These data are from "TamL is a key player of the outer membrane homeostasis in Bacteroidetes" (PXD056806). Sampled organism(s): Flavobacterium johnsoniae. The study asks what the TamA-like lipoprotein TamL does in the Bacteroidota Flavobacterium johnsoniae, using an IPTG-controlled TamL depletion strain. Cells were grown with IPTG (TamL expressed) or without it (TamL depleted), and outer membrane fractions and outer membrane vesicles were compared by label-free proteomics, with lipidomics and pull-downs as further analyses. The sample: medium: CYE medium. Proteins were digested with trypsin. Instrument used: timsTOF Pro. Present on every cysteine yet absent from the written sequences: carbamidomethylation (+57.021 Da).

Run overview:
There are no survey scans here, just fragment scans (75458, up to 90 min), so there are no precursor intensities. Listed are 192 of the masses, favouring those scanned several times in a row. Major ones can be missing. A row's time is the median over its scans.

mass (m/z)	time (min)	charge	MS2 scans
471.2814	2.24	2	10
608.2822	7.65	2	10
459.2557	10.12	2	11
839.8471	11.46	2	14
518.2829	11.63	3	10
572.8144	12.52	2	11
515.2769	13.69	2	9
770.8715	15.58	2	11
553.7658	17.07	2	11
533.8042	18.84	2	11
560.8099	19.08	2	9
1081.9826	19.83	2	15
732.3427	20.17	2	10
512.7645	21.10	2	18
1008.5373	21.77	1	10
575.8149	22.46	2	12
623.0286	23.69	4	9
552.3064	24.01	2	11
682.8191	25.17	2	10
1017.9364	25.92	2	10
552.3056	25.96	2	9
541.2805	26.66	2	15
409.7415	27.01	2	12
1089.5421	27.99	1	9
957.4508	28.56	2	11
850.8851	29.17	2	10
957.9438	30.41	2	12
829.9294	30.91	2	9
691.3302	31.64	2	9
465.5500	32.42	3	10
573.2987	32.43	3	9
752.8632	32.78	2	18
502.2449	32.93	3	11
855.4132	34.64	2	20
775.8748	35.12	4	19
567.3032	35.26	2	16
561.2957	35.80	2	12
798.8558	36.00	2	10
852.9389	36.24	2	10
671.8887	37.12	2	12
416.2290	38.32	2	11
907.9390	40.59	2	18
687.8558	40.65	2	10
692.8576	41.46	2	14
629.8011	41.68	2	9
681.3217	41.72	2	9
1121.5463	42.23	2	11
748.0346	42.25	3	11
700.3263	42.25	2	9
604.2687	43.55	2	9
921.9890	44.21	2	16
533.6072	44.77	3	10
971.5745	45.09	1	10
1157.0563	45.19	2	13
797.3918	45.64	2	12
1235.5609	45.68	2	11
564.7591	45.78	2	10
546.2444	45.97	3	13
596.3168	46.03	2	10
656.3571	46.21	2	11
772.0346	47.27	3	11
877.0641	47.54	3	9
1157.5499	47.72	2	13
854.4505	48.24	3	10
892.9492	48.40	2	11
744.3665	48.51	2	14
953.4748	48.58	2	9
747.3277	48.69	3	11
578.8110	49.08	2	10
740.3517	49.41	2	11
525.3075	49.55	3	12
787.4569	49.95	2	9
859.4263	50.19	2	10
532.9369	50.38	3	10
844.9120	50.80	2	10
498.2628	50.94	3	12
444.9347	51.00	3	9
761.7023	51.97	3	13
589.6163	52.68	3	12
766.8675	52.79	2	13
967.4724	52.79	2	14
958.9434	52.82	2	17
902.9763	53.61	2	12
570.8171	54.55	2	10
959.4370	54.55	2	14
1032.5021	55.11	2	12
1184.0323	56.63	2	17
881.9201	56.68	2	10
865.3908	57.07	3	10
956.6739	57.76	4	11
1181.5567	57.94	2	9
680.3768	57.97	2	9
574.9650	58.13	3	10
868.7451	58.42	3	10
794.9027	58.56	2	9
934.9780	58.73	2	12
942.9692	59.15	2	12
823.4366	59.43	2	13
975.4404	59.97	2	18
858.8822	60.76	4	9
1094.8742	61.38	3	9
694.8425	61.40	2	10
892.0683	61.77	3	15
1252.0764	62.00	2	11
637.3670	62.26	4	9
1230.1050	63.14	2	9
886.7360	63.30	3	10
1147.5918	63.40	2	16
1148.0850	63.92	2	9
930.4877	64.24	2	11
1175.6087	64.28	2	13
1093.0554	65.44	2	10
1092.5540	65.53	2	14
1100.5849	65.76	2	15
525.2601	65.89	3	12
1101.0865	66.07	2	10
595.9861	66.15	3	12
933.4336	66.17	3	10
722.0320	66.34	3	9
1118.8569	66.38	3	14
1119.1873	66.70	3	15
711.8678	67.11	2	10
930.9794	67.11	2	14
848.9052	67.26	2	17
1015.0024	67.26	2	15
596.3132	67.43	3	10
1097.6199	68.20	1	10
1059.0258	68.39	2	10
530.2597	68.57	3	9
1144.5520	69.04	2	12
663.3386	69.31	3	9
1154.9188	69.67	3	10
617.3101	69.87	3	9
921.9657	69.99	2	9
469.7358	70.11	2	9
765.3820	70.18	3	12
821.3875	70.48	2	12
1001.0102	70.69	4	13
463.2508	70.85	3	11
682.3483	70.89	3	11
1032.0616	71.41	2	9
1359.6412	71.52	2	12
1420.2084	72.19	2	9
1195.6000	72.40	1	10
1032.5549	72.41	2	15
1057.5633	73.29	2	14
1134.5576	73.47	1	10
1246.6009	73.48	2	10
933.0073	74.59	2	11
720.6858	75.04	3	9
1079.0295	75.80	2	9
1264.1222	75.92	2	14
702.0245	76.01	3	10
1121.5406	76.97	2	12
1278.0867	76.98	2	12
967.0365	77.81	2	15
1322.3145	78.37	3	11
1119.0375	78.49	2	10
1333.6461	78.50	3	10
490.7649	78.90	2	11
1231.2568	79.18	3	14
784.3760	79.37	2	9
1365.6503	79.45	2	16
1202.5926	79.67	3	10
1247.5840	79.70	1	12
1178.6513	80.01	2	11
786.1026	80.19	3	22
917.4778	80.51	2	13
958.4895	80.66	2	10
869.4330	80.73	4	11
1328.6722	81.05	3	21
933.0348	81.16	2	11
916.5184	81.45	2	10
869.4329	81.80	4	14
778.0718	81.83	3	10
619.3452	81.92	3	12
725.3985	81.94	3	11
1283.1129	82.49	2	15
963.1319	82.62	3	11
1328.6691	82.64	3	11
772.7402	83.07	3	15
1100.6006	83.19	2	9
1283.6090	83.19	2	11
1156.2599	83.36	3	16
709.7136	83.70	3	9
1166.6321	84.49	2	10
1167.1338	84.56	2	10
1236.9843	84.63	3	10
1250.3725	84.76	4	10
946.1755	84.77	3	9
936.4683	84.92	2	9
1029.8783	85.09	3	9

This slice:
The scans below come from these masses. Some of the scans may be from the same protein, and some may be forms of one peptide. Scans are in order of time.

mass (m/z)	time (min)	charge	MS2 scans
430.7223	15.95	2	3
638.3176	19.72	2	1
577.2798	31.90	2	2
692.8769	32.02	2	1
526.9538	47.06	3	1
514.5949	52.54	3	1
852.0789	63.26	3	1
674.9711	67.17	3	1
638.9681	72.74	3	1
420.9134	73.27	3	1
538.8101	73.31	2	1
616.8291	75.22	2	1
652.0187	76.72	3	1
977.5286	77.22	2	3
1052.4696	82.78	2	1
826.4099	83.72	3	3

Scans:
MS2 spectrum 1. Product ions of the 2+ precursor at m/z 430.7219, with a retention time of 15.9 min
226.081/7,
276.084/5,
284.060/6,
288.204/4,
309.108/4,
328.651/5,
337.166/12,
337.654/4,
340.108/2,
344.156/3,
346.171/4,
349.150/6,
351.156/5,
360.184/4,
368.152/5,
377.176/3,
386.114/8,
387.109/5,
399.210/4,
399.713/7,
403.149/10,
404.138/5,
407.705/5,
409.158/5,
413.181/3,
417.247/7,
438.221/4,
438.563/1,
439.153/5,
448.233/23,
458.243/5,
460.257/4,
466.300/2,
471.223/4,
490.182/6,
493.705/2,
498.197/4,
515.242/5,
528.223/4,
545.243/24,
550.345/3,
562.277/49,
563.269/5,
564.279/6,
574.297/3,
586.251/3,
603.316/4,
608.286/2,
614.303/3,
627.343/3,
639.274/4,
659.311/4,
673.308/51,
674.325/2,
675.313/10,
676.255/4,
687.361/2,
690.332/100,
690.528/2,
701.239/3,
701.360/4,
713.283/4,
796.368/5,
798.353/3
Fragment matches: y2 at 288.204 | y3 at 448.233 | y4-NH3 at 545.243 | y4 at 562.277 | y5-NH3 at 673.308 | y5 at 690.332
Possible peptides: {"GIQNCIR": "98%"}
From: GTP cyclohydrolase (SAMN05444388_105167, A0A1M5NY42)

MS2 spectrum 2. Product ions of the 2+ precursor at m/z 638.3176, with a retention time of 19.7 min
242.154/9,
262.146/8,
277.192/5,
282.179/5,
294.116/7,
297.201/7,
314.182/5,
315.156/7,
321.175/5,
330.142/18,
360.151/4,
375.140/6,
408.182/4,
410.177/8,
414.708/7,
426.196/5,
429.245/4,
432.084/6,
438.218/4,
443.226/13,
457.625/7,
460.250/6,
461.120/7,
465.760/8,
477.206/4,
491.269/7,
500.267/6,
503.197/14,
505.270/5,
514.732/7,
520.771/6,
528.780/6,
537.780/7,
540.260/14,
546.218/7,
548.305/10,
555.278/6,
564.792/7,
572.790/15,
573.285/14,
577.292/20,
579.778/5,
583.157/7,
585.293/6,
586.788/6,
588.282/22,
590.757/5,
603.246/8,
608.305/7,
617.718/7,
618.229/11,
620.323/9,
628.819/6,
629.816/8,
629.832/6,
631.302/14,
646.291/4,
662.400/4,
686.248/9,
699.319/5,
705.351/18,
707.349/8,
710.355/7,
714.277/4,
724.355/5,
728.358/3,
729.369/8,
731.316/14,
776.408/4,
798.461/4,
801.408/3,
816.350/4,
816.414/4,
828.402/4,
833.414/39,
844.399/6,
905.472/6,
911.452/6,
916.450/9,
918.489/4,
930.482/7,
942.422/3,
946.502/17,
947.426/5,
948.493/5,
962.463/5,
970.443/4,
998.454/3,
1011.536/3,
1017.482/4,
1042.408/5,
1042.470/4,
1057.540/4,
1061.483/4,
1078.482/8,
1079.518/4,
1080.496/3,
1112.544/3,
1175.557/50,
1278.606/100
Fragment matches: b3 at 330.142 | y3-NH3 at 360.151 | b4-NH3 at 426.196 | b4 at 443.226 | y9-H2O^2 at 528.780 | y9^2 at 537.780 | y10-NH3^2 at 572.790 | y5 at 577.292 | prec-NH3^2 at 629.816 | y6 at 705.351 | y7 at 833.414 | y8 at 946.502 | y9-NH3 at 1057.540
Possible peptides: {"NSQLQQSIDSR": "99%"}
From: 2'-5' RNA ligase superfamily protein (SAMN05444388_102236, A0A1M5IT17)

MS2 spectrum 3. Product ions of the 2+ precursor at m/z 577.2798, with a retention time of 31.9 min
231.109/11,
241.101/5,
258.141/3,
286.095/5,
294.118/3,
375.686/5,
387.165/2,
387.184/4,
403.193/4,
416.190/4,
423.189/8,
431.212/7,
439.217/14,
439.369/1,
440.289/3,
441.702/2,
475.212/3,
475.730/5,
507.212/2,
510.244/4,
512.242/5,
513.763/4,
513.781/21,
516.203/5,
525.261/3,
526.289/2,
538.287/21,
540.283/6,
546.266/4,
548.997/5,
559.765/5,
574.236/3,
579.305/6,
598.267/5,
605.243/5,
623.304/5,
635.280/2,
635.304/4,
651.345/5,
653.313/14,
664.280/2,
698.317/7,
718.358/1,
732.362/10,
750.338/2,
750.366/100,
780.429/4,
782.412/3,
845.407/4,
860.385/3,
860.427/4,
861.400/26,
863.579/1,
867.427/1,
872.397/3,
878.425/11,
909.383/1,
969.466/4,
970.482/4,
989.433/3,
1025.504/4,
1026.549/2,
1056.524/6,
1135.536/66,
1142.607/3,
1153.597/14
Fragment matches: y6^2 at 375.686 | b3-NH3 at 387.165 | y3 at 439.217 | internal DVYE at 507.212 | y4 at 538.287 | b5-H2O at 598.267 | y5-H2O at 635.304 | y5 at 653.313 | b6-NH3 at 698.317 | y6-H2O at 732.362 | y6 at 750.366 | b7-H2O at 860.385 | y7-NH3 at 861.400 | y7 at 878.425 | b8-H2O at 989.433
Possible peptides: {"QFQPDVYEK": "99%"}
From: Mannose-1-phosphate guanylyltransferase (GDP) (Fjoh_0355, A5FN33)

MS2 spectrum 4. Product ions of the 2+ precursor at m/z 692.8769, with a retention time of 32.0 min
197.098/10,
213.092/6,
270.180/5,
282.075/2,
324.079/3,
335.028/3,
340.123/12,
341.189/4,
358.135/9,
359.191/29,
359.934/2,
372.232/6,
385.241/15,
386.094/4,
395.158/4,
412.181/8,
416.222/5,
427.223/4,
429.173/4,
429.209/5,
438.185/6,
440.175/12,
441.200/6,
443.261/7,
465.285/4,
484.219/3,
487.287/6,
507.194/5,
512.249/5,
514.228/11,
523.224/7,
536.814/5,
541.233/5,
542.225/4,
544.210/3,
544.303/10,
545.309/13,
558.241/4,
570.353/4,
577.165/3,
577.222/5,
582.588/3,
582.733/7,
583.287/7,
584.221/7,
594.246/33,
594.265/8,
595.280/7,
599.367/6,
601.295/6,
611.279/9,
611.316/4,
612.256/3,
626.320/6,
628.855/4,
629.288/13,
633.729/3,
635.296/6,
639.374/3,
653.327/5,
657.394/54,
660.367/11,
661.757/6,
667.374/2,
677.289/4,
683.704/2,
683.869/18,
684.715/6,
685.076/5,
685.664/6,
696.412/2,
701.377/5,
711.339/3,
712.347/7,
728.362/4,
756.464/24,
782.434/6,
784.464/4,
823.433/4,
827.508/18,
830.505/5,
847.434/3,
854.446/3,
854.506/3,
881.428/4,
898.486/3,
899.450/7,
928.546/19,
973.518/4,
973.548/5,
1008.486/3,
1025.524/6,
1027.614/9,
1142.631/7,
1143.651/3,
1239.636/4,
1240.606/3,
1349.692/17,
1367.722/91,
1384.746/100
Fragment matches: internal VLG at 270.180 | b3-H2O at 340.123 | b3 at 358.135 | y3 at 359.191 | b4-NH3 at 440.175 | y4 at 487.287 | b5-NH3 at 541.233 | y5 at 544.303 | b5 at 558.241 | a6 at 601.295 | b6-H2O at 611.279 | b12-NH3^2 at 611.316 | b6-NH3 at 612.256 | y12^2 at 628.855 | b6 at 629.288 | y6-H2O at 639.374 | y6 at 657.394 | prec-H2O^2 at 683.869 | b7-NH3 at 711.339 | b7 at 728.362 | y7 at 756.464 | b8-H2O at 823.433 | y8 at 827.508 | b9-NH3 at 881.428 | y9 at 928.546 | y10 at 1027.614 | y11 at 1142.631 | y12-NH3 at 1239.636 | prec at 1384.746
Possible peptides: {"QNDVTAVLGKPDK": "99%"}
From: Uncharacterized protein (SAMN05444388_105106, A0A1M7BTM5)

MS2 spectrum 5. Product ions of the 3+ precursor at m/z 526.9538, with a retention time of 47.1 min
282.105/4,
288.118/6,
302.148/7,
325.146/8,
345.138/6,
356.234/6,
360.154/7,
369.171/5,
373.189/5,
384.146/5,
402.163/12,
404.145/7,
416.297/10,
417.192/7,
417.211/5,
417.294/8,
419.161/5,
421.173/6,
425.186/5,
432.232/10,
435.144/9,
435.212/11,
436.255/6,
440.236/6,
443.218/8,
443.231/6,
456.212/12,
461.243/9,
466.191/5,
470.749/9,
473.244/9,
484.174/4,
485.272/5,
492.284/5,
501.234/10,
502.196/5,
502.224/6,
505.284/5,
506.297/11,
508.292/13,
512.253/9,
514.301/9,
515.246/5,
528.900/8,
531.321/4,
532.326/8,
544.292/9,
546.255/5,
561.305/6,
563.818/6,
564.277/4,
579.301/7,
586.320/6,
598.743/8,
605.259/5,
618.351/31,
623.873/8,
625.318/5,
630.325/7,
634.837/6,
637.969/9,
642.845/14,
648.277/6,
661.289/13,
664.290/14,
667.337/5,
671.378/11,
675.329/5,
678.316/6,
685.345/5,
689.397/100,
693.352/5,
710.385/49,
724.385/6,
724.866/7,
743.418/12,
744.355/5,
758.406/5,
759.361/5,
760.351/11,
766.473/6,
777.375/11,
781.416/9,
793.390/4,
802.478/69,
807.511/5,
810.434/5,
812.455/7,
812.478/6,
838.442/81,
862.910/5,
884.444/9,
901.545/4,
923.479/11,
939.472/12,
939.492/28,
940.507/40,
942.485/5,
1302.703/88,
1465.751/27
Fragment matches: internal GTE at 288.118 | internal TEN at 345.138 | internal GTEN at 402.163 | y3 at 416.297 | b4-H2O at 417.211 | y9^2 at 508.292 | y4-NH3 at 514.301 | y4 at 531.321 | b5-H2O at 546.255 | y10-H2O^2 at 563.818 | b5 at 564.277 | y5 at 618.351 | y12-H2O^2 at 642.845 | b6-NH3 at 661.289 | y6-H2O at 671.378 | b6 at 678.316 | y6 at 689.397 | y13-H2O^2 at 724.385 | y13-NH3^2 at 724.866 | b7-H2O at 759.361 | b7-NH3 at 760.351 | b7 at 777.375 | y7 at 802.478 | y8 at 901.545 | y12 at 1302.703 | y13 at 1465.751
Possible peptides: {"LYGTENVIASDIRK": "99%"}
From: Nucleoside-diphosphate-sugar epimerase (SAMN05444388_101748, A0A1M5H8S7)
Looks chimeric with: ITGAGFPVYK [z=2] - y4 at 506.297 | y6 at 710.385 | y8 at 838.442 | y9 at 939.492

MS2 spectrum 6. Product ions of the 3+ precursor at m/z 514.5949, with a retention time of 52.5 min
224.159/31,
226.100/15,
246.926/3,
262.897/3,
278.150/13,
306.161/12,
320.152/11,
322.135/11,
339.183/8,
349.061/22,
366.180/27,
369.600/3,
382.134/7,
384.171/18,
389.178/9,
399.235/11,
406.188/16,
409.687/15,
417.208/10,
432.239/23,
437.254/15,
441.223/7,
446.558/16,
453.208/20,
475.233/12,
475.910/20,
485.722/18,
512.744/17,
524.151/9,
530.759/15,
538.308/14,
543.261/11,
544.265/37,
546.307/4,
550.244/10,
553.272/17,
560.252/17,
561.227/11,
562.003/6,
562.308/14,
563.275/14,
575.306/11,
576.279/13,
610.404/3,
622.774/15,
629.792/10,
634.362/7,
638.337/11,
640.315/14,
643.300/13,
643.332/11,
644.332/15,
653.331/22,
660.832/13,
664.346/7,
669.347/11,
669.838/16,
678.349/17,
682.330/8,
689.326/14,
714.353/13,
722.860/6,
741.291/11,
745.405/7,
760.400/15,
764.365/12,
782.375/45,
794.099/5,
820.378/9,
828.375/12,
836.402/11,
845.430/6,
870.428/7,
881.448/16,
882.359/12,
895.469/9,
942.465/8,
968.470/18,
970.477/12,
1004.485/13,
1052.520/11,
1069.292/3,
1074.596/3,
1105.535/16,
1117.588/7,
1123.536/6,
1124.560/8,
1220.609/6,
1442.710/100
Fragment matches: y2 at 278.150 | b3-H2O at 306.161 | b4 at 437.254 | y7^2 at 441.223 | internal HSVE at 453.208 | y4 at 538.308 | y9-H2O^2 at 544.265 | y9^2 at 553.272 | b10^2 at 576.279 | b6-H2O at 643.332 | y5 at 653.331 | y11-H2O^2 at 669.347 | y11-NH3^2 at 669.838 | y11^2 at 678.349 | b12-H2O^2 at 689.326 | b7 at 760.400 | y6-H2O at 764.365 | y6 at 782.375 | y7 at 881.448 | y8 at 968.470 | b9 at 1004.485 | y9 at 1105.535 | y12 at 1442.710
Possible peptides: {"VSHIHSVEDFIMK": "99%"}
From: Formyltetrahydrofolate deformylase (purU, A0A1M5NMZ0)

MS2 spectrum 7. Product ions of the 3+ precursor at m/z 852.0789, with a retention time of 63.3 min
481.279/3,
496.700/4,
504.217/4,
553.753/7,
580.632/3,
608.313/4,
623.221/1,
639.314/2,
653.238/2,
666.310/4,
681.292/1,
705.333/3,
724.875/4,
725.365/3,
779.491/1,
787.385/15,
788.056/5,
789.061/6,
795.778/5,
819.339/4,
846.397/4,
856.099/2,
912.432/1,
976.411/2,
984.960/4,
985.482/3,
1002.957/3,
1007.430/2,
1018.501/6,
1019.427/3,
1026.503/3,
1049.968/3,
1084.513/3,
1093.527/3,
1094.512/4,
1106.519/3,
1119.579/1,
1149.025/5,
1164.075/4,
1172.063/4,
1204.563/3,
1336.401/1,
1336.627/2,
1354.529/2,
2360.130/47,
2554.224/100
Fragment matches: b10^2 at 504.217 | b11^2 at 553.753 | b7 at 705.333 | y13^2 at 724.875 | y22^3 at 787.385 | prec-NH3^3 at 846.397 | b10 at 1007.430 | b11 at 1106.519 | y22-NH3^2 at 1172.063 | b23^2 at 1204.563 | y22 at 2360.130 | prec at 2554.224
Possible peptides: {"GHPIDANGNMVIGCDSHTTFLGLK": "60%"}
From: Mannose-1-phosphate guanylyltransferase (GDP) (Fjoh_0355, A5FN33), if the peptide is right

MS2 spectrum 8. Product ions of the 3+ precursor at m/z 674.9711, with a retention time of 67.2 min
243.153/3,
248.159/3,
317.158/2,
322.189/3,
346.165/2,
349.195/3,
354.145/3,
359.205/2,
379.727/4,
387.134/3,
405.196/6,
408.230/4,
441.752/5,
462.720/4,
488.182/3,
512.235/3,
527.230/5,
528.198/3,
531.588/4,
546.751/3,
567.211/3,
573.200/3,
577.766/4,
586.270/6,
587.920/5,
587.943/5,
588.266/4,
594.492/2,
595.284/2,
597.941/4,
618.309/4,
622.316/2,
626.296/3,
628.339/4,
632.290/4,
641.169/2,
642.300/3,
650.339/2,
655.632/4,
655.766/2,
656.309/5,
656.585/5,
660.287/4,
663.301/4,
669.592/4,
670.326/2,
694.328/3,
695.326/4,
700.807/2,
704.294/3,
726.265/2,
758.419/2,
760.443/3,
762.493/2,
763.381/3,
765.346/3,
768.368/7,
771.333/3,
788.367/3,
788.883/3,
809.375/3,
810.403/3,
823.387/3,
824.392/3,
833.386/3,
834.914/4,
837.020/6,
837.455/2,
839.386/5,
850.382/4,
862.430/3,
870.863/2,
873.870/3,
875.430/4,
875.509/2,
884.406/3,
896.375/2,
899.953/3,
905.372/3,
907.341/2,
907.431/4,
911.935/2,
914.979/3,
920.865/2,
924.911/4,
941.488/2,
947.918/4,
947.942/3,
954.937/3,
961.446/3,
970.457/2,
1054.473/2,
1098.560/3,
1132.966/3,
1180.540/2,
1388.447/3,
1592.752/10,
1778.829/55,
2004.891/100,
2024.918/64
Fragment matches: y2 at 248.159 | y6-NH3^2 at 346.165 | b4 at 488.182 | b8^2 at 527.230 | y13^3 at 531.588 | y5 at 595.284 | y10^2 at 618.309 | y12^2 at 768.368 | y13-NH3^2 at 788.367 | y7 at 823.387 | y7+i at 824.392 | b7-H2O at 907.341 | y8 at 970.457 | y9 at 1098.560 | y13 at 1592.752 | y14 at 1778.829
Possible peptides: {"EDWGWNHKFDLESMTK": "99%"}
From: Nucleoside-diphosphate-sugar epimerase (SAMN05444388_101748, A0A1M5H8S7)

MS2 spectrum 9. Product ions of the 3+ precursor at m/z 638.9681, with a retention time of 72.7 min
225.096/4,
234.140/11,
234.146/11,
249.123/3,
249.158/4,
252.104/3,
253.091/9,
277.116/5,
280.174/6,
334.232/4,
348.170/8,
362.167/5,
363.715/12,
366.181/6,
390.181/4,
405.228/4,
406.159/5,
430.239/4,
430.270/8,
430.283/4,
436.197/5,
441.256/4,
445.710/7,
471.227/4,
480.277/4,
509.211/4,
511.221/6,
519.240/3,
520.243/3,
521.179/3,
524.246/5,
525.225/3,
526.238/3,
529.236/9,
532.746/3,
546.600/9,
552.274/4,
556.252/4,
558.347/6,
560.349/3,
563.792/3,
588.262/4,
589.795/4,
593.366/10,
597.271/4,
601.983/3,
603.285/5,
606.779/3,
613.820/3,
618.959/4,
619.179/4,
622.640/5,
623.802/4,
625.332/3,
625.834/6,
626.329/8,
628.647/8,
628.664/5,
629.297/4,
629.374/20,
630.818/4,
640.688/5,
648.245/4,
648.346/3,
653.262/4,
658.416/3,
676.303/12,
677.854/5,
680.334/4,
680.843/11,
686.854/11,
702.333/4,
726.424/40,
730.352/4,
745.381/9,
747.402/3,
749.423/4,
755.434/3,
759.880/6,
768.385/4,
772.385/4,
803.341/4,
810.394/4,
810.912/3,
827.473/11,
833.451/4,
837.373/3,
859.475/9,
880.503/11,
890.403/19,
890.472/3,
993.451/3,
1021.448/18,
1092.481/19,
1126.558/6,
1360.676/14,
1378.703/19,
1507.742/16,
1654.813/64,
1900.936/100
Fragment matches: y2 at 234.146 | internal FEE at 406.159 | y7^2 at 430.239 | y4 at 480.277 | internal ELYN at 520.243 | y13^3 at 552.274 | y5 at 593.366 | y10^2 at 625.332 | b10-NH3^2 at 653.262 | y11-H2O^2 at 680.843 | y7 at 859.475 | y11 at 1378.703 | y12 at 1507.742 | y13 at 1654.813
Possible peptides: {"EMFEELYNHELFVSK": "99%"}
From: Ferritin (SAMN05444388_10861, A0A1M6PDM1)

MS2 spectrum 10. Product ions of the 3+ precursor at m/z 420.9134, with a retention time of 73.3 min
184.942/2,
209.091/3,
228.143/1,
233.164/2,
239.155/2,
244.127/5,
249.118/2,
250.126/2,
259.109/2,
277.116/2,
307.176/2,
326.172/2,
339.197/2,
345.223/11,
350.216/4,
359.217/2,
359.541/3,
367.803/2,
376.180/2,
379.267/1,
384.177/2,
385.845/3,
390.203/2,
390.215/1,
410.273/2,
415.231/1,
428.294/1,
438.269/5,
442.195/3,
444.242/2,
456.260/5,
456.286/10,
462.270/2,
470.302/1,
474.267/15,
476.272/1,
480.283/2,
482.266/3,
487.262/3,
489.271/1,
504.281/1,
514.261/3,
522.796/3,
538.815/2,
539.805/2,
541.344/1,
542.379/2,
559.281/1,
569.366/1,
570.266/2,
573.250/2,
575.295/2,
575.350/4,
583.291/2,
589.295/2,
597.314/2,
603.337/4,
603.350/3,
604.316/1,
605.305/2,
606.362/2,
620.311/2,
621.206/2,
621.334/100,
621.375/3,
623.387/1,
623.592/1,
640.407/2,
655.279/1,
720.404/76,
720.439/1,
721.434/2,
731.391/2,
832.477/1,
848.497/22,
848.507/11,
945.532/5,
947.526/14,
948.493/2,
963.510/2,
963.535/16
Fragment matches: internal DK at 244.127 | internal FE-H2O at 259.109 | internal FE at 277.116 | y3 at 345.223 | y9^3 at 359.541 | internal FEL at 390.203 | y4-H2O at 456.260 | y4 at 474.267 | y8^2 at 482.266 | internal VFEL at 489.271 | internal KVFE at 504.281 | y9^2 at 538.815 | b5 at 541.344 | y5-H2O at 603.337 | y5-NH3 at 604.316 | y5 at 621.334 | b6-NH3 at 623.387 | b6 at 640.407 | y6 at 720.404 | y7 at 848.497 | y8-H2O at 945.532 | y8 at 963.535
Possible peptides: {"ALLDKVFELGR": "99%"}
From: GTP cyclohydrolase (SAMN05444388_105167, A0A1M5NY42)

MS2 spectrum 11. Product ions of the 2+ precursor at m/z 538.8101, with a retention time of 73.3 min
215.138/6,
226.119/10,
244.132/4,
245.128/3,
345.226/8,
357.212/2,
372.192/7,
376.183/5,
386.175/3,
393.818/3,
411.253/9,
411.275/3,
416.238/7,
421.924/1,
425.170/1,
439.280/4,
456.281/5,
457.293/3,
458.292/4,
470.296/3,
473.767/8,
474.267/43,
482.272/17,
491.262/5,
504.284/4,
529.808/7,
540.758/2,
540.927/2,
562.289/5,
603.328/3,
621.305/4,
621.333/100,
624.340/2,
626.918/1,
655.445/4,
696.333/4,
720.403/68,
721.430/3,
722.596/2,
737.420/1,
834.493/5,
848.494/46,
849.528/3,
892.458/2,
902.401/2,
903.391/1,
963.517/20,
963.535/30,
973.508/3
Compared with scan 10, the neutral mass is about 184.11 Da lighter. The peaks in common include that scan's y3, y4, y5, y6, y7, y8 and y8^2.
Fragment matches: y3 at 345.226 | b3 at 357.212 | internal VFE at 376.183 | y7-NH3^2 at 416.238 | b4 at 456.281 | y4 at 474.267 | y8^2 at 482.272 | internal KVFE at 504.284 | prec-H2O^2 at 529.808 | y5-H2O at 603.328 | y5 at 621.333 | y6 at 720.403 | y7 at 848.494 | y8 at 963.517
Possible peptides: {"LDKVFELGR": "99%"}
From: GTP cyclohydrolase (SAMN05444388_105167, A0A1M5NY42)

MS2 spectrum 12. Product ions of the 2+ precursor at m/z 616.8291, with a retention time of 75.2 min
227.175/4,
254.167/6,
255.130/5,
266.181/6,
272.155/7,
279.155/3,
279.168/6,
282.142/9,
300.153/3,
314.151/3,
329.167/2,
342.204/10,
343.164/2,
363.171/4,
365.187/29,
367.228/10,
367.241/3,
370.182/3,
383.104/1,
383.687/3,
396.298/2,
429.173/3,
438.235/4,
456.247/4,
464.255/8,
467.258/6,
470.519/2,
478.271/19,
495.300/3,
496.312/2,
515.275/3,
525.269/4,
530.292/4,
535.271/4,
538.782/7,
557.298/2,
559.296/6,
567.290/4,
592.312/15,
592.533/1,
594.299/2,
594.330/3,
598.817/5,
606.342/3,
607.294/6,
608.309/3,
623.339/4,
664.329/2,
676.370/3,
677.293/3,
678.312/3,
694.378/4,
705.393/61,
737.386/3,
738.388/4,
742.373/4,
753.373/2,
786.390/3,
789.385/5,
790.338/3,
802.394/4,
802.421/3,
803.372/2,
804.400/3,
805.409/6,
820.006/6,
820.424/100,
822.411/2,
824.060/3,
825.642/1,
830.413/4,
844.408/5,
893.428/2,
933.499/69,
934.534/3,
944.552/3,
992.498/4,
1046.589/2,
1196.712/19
Fragment matches: internal LL at 227.175 | b3-H2O at 282.142 | b3 at 300.153 | internal LLD at 342.204 | internal DLN at 343.164 | y3 at 365.187 | internal LDLN at 456.247 | y8^2 at 467.258 | y4 at 478.271 | y5 at 592.312 | prec-NH3^2 at 608.309 | b6-H2O at 623.339 | y6 at 705.393 | b7-H2O at 737.386 | y7-H2O at 802.421 | y7 at 820.424 | y8 at 933.499 | y9 at 1046.589
Possible peptides: {"EGLLDLNLSMK": "99%"}
From: Mannose-1-phosphate guanylyltransferase (GDP) (Fjoh_0355, A5FN33)

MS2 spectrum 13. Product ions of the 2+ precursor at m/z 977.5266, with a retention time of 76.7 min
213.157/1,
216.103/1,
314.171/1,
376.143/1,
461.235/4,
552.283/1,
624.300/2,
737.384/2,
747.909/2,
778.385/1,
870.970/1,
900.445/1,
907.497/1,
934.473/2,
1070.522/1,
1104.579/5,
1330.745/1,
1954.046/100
Fragment matches: b3 at 314.171 | b4 at 461.235 | y4 at 552.283 | b5 at 624.300 | b6 at 737.384 | y6 at 778.385 | b8 at 907.497 | y7 at 934.473 | y9 at 1104.579 | y11 at 1330.745 | prec at 1954.046
Possible peptides: {"DVVFYLIGIRPEYQNK": "99%"}
From: GTP cyclohydrolase (SAMN05444388_105167, A0A1M5NY42)

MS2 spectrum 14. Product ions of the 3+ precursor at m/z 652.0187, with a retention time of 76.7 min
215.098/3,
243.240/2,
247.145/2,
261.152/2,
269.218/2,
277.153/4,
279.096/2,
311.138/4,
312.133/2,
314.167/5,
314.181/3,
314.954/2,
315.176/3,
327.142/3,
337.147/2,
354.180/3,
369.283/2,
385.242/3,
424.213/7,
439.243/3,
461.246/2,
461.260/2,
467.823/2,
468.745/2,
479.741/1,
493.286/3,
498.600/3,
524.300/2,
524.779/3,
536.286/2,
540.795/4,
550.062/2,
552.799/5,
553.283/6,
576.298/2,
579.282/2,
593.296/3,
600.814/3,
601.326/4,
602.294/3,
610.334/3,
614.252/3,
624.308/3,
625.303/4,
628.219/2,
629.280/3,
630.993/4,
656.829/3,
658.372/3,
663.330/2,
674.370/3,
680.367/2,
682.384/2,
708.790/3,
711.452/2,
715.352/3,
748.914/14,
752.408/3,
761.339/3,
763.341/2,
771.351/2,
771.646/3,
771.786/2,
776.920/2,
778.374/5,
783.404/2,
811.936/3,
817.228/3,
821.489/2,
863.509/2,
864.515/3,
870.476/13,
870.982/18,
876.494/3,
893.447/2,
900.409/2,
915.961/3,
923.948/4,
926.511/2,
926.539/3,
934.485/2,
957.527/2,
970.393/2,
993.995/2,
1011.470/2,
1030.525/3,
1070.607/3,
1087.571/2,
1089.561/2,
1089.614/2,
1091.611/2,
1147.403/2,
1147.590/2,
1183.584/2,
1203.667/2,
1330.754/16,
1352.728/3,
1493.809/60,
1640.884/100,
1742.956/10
Same neutral mass as scan 13, in a different charge state and at about the same time. Recurring here: that scan's b3, b4, b5, y6, y7 and y11.
Fragment matches: b2 at 215.098 | internal VF at 247.145 | y2 at 261.152 | internal YL at 277.153 | internal FY at 311.138 | b3 at 314.167 | b4 at 461.246 | y9^2 at 552.799 | y10-NH3^2 at 600.814 | b5 at 624.308 | y6-NH3 at 761.339 | y6 at 778.374 | y13-H2O^2 at 811.936 | y14^2 at 870.476 | y14^2+i at 870.982 | y7 at 934.485 | y8-NH3 at 1030.525 | y9-NH3 at 1087.571 | y11 at 1330.754 | y12 at 1493.809 | y13 at 1640.884
Possible peptides: {"DVVFYLIGIRPEYQNK": "99%"}
From: GTP cyclohydrolase (SAMN05444388_105167, A0A1M5NY42)

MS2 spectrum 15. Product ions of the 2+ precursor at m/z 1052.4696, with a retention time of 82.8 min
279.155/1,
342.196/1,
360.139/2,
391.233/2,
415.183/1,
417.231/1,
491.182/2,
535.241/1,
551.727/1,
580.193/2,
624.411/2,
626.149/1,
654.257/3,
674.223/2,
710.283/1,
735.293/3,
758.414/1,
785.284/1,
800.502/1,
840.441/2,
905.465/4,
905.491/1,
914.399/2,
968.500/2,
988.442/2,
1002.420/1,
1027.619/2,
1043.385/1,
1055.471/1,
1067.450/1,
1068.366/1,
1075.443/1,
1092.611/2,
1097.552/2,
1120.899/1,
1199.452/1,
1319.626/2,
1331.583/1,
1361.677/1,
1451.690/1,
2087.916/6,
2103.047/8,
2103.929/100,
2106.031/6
Fragment matches: b3 at 360.139 | y3 at 391.233 | b4 at 491.182 | b5 at 654.257 | b6 at 785.284 | y8 at 905.465 | b9-H2O at 1068.366 | b10 at 1199.452 | y12 at 1319.626
Possible peptides: {"MPMMYMDDAIDATINIMK": "90%"}
From: Nucleoside-diphosphate-sugar epimerase (SAMN05444388_101748, A0A1M5H8S7)

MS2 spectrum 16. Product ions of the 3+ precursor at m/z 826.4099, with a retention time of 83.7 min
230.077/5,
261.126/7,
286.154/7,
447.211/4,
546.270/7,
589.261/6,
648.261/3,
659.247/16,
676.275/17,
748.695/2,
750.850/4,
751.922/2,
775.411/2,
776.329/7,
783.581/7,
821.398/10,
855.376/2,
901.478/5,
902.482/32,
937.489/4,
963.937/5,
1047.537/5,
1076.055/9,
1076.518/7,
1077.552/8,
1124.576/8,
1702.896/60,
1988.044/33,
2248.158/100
Fragment matches: b2 at 230.077 | internal PY at 261.126 | internal WV at 286.154 | internal PYWV at 546.270 | b5-NH3 at 659.247 | b5 at 676.275 | b7-NH3 at 855.376 | y16^2 at 901.478 | y18^2 at 1076.055 | y19^2 at 1124.576 | y15 at 1702.896 | y17 at 1988.044 | y19 at 2248.158
Possible peptides: {"DNPYWVPPIIADELESFDKTK": "90%"}
From: GTP cyclohydrolase (SAMN05444388_105167, A0A1M5NY42)

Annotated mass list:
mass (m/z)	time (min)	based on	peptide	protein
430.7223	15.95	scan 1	GIQNCIR	GTP cyclohydrolase (A0A1M5NY42)
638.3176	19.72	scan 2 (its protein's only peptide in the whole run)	NSQLQQSIDSR	2'-5' RNA ligase superfamily protein (A0A1M5IT17) (rests on one peptide)
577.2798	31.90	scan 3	QFQPDVYEK	Mannose-1-phosphate guanylyltransferase (GDP) (A5FN33)
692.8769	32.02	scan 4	QNDVTAVLGKPDK	Uncharacterized protein (A0A1M7BTM5)
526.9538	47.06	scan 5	LYGTENVIASDIRK	Nucleoside-diphosphate-sugar epimerase (A0A1M5H8S7)
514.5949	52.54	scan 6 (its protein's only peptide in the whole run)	VSHIHSVEDFIMK	purU (rests on one peptide)
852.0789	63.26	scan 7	GHPIDANGNMVIGCDSHTTFLGLK (uncertain)	Mannose-1-phosphate guanylyltransferase (GDP) (A5FN33), if the peptide is right
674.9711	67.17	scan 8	EDWGWNHKFDLESMTK	Nucleoside-diphosphate-sugar epimerase (A0A1M5H8S7)
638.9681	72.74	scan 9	EMFEELYNHELFVSK	Ferritin (A0A1M6PDM1)
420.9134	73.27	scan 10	ALLDKVFELGR	GTP cyclohydrolase (A0A1M5NY42)
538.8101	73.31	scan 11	LDKVFELGR	GTP cyclohydrolase (A0A1M5NY42)
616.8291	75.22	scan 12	EGLLDLNLSMK	Mannose-1-phosphate guanylyltransferase (GDP) (A5FN33)
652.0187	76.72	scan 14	DVVFYLIGIRPEYQNK	GTP cyclohydrolase (A0A1M5NY42)
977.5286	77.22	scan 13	DVVFYLIGIRPEYQNK	GTP cyclohydrolase (A0A1M5NY42)
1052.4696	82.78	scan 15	MPMMYMDDAIDATINIMK	Nucleoside-diphosphate-sugar epimerase (A0A1M5H8S7)
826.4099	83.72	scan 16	DNPYWVPPIIADELESFDKTK	GTP cyclohydrolase (A0A1M5NY42)

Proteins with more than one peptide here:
- Scans 1, 10, 11, 13, 14 and 16: 5 peptides of GTP cyclohydrolase (SAMN05444388_105167, A0A1M5NY42). These scans cover residues 26-46, 103-113, 301-316 and 334-340 of its 372 residues.
- Scans 3 and 12: 2 peptides of Mannose-1-phosphate guanylyltransferase (GDP) (Fjoh_0355, A5FN33). These scans cover residues 203-211 and 221-231 of its 335 residues. Scan 7 may belong here too.
- Scans 5, 8 and 15: 3 peptides of Nucleoside-diphosphate-sugar epimerase (SAMN05444388_101748, A0A1M5H8S7). These scans cover residues 25-38, 211-228 and 290-305 of its 312 residues.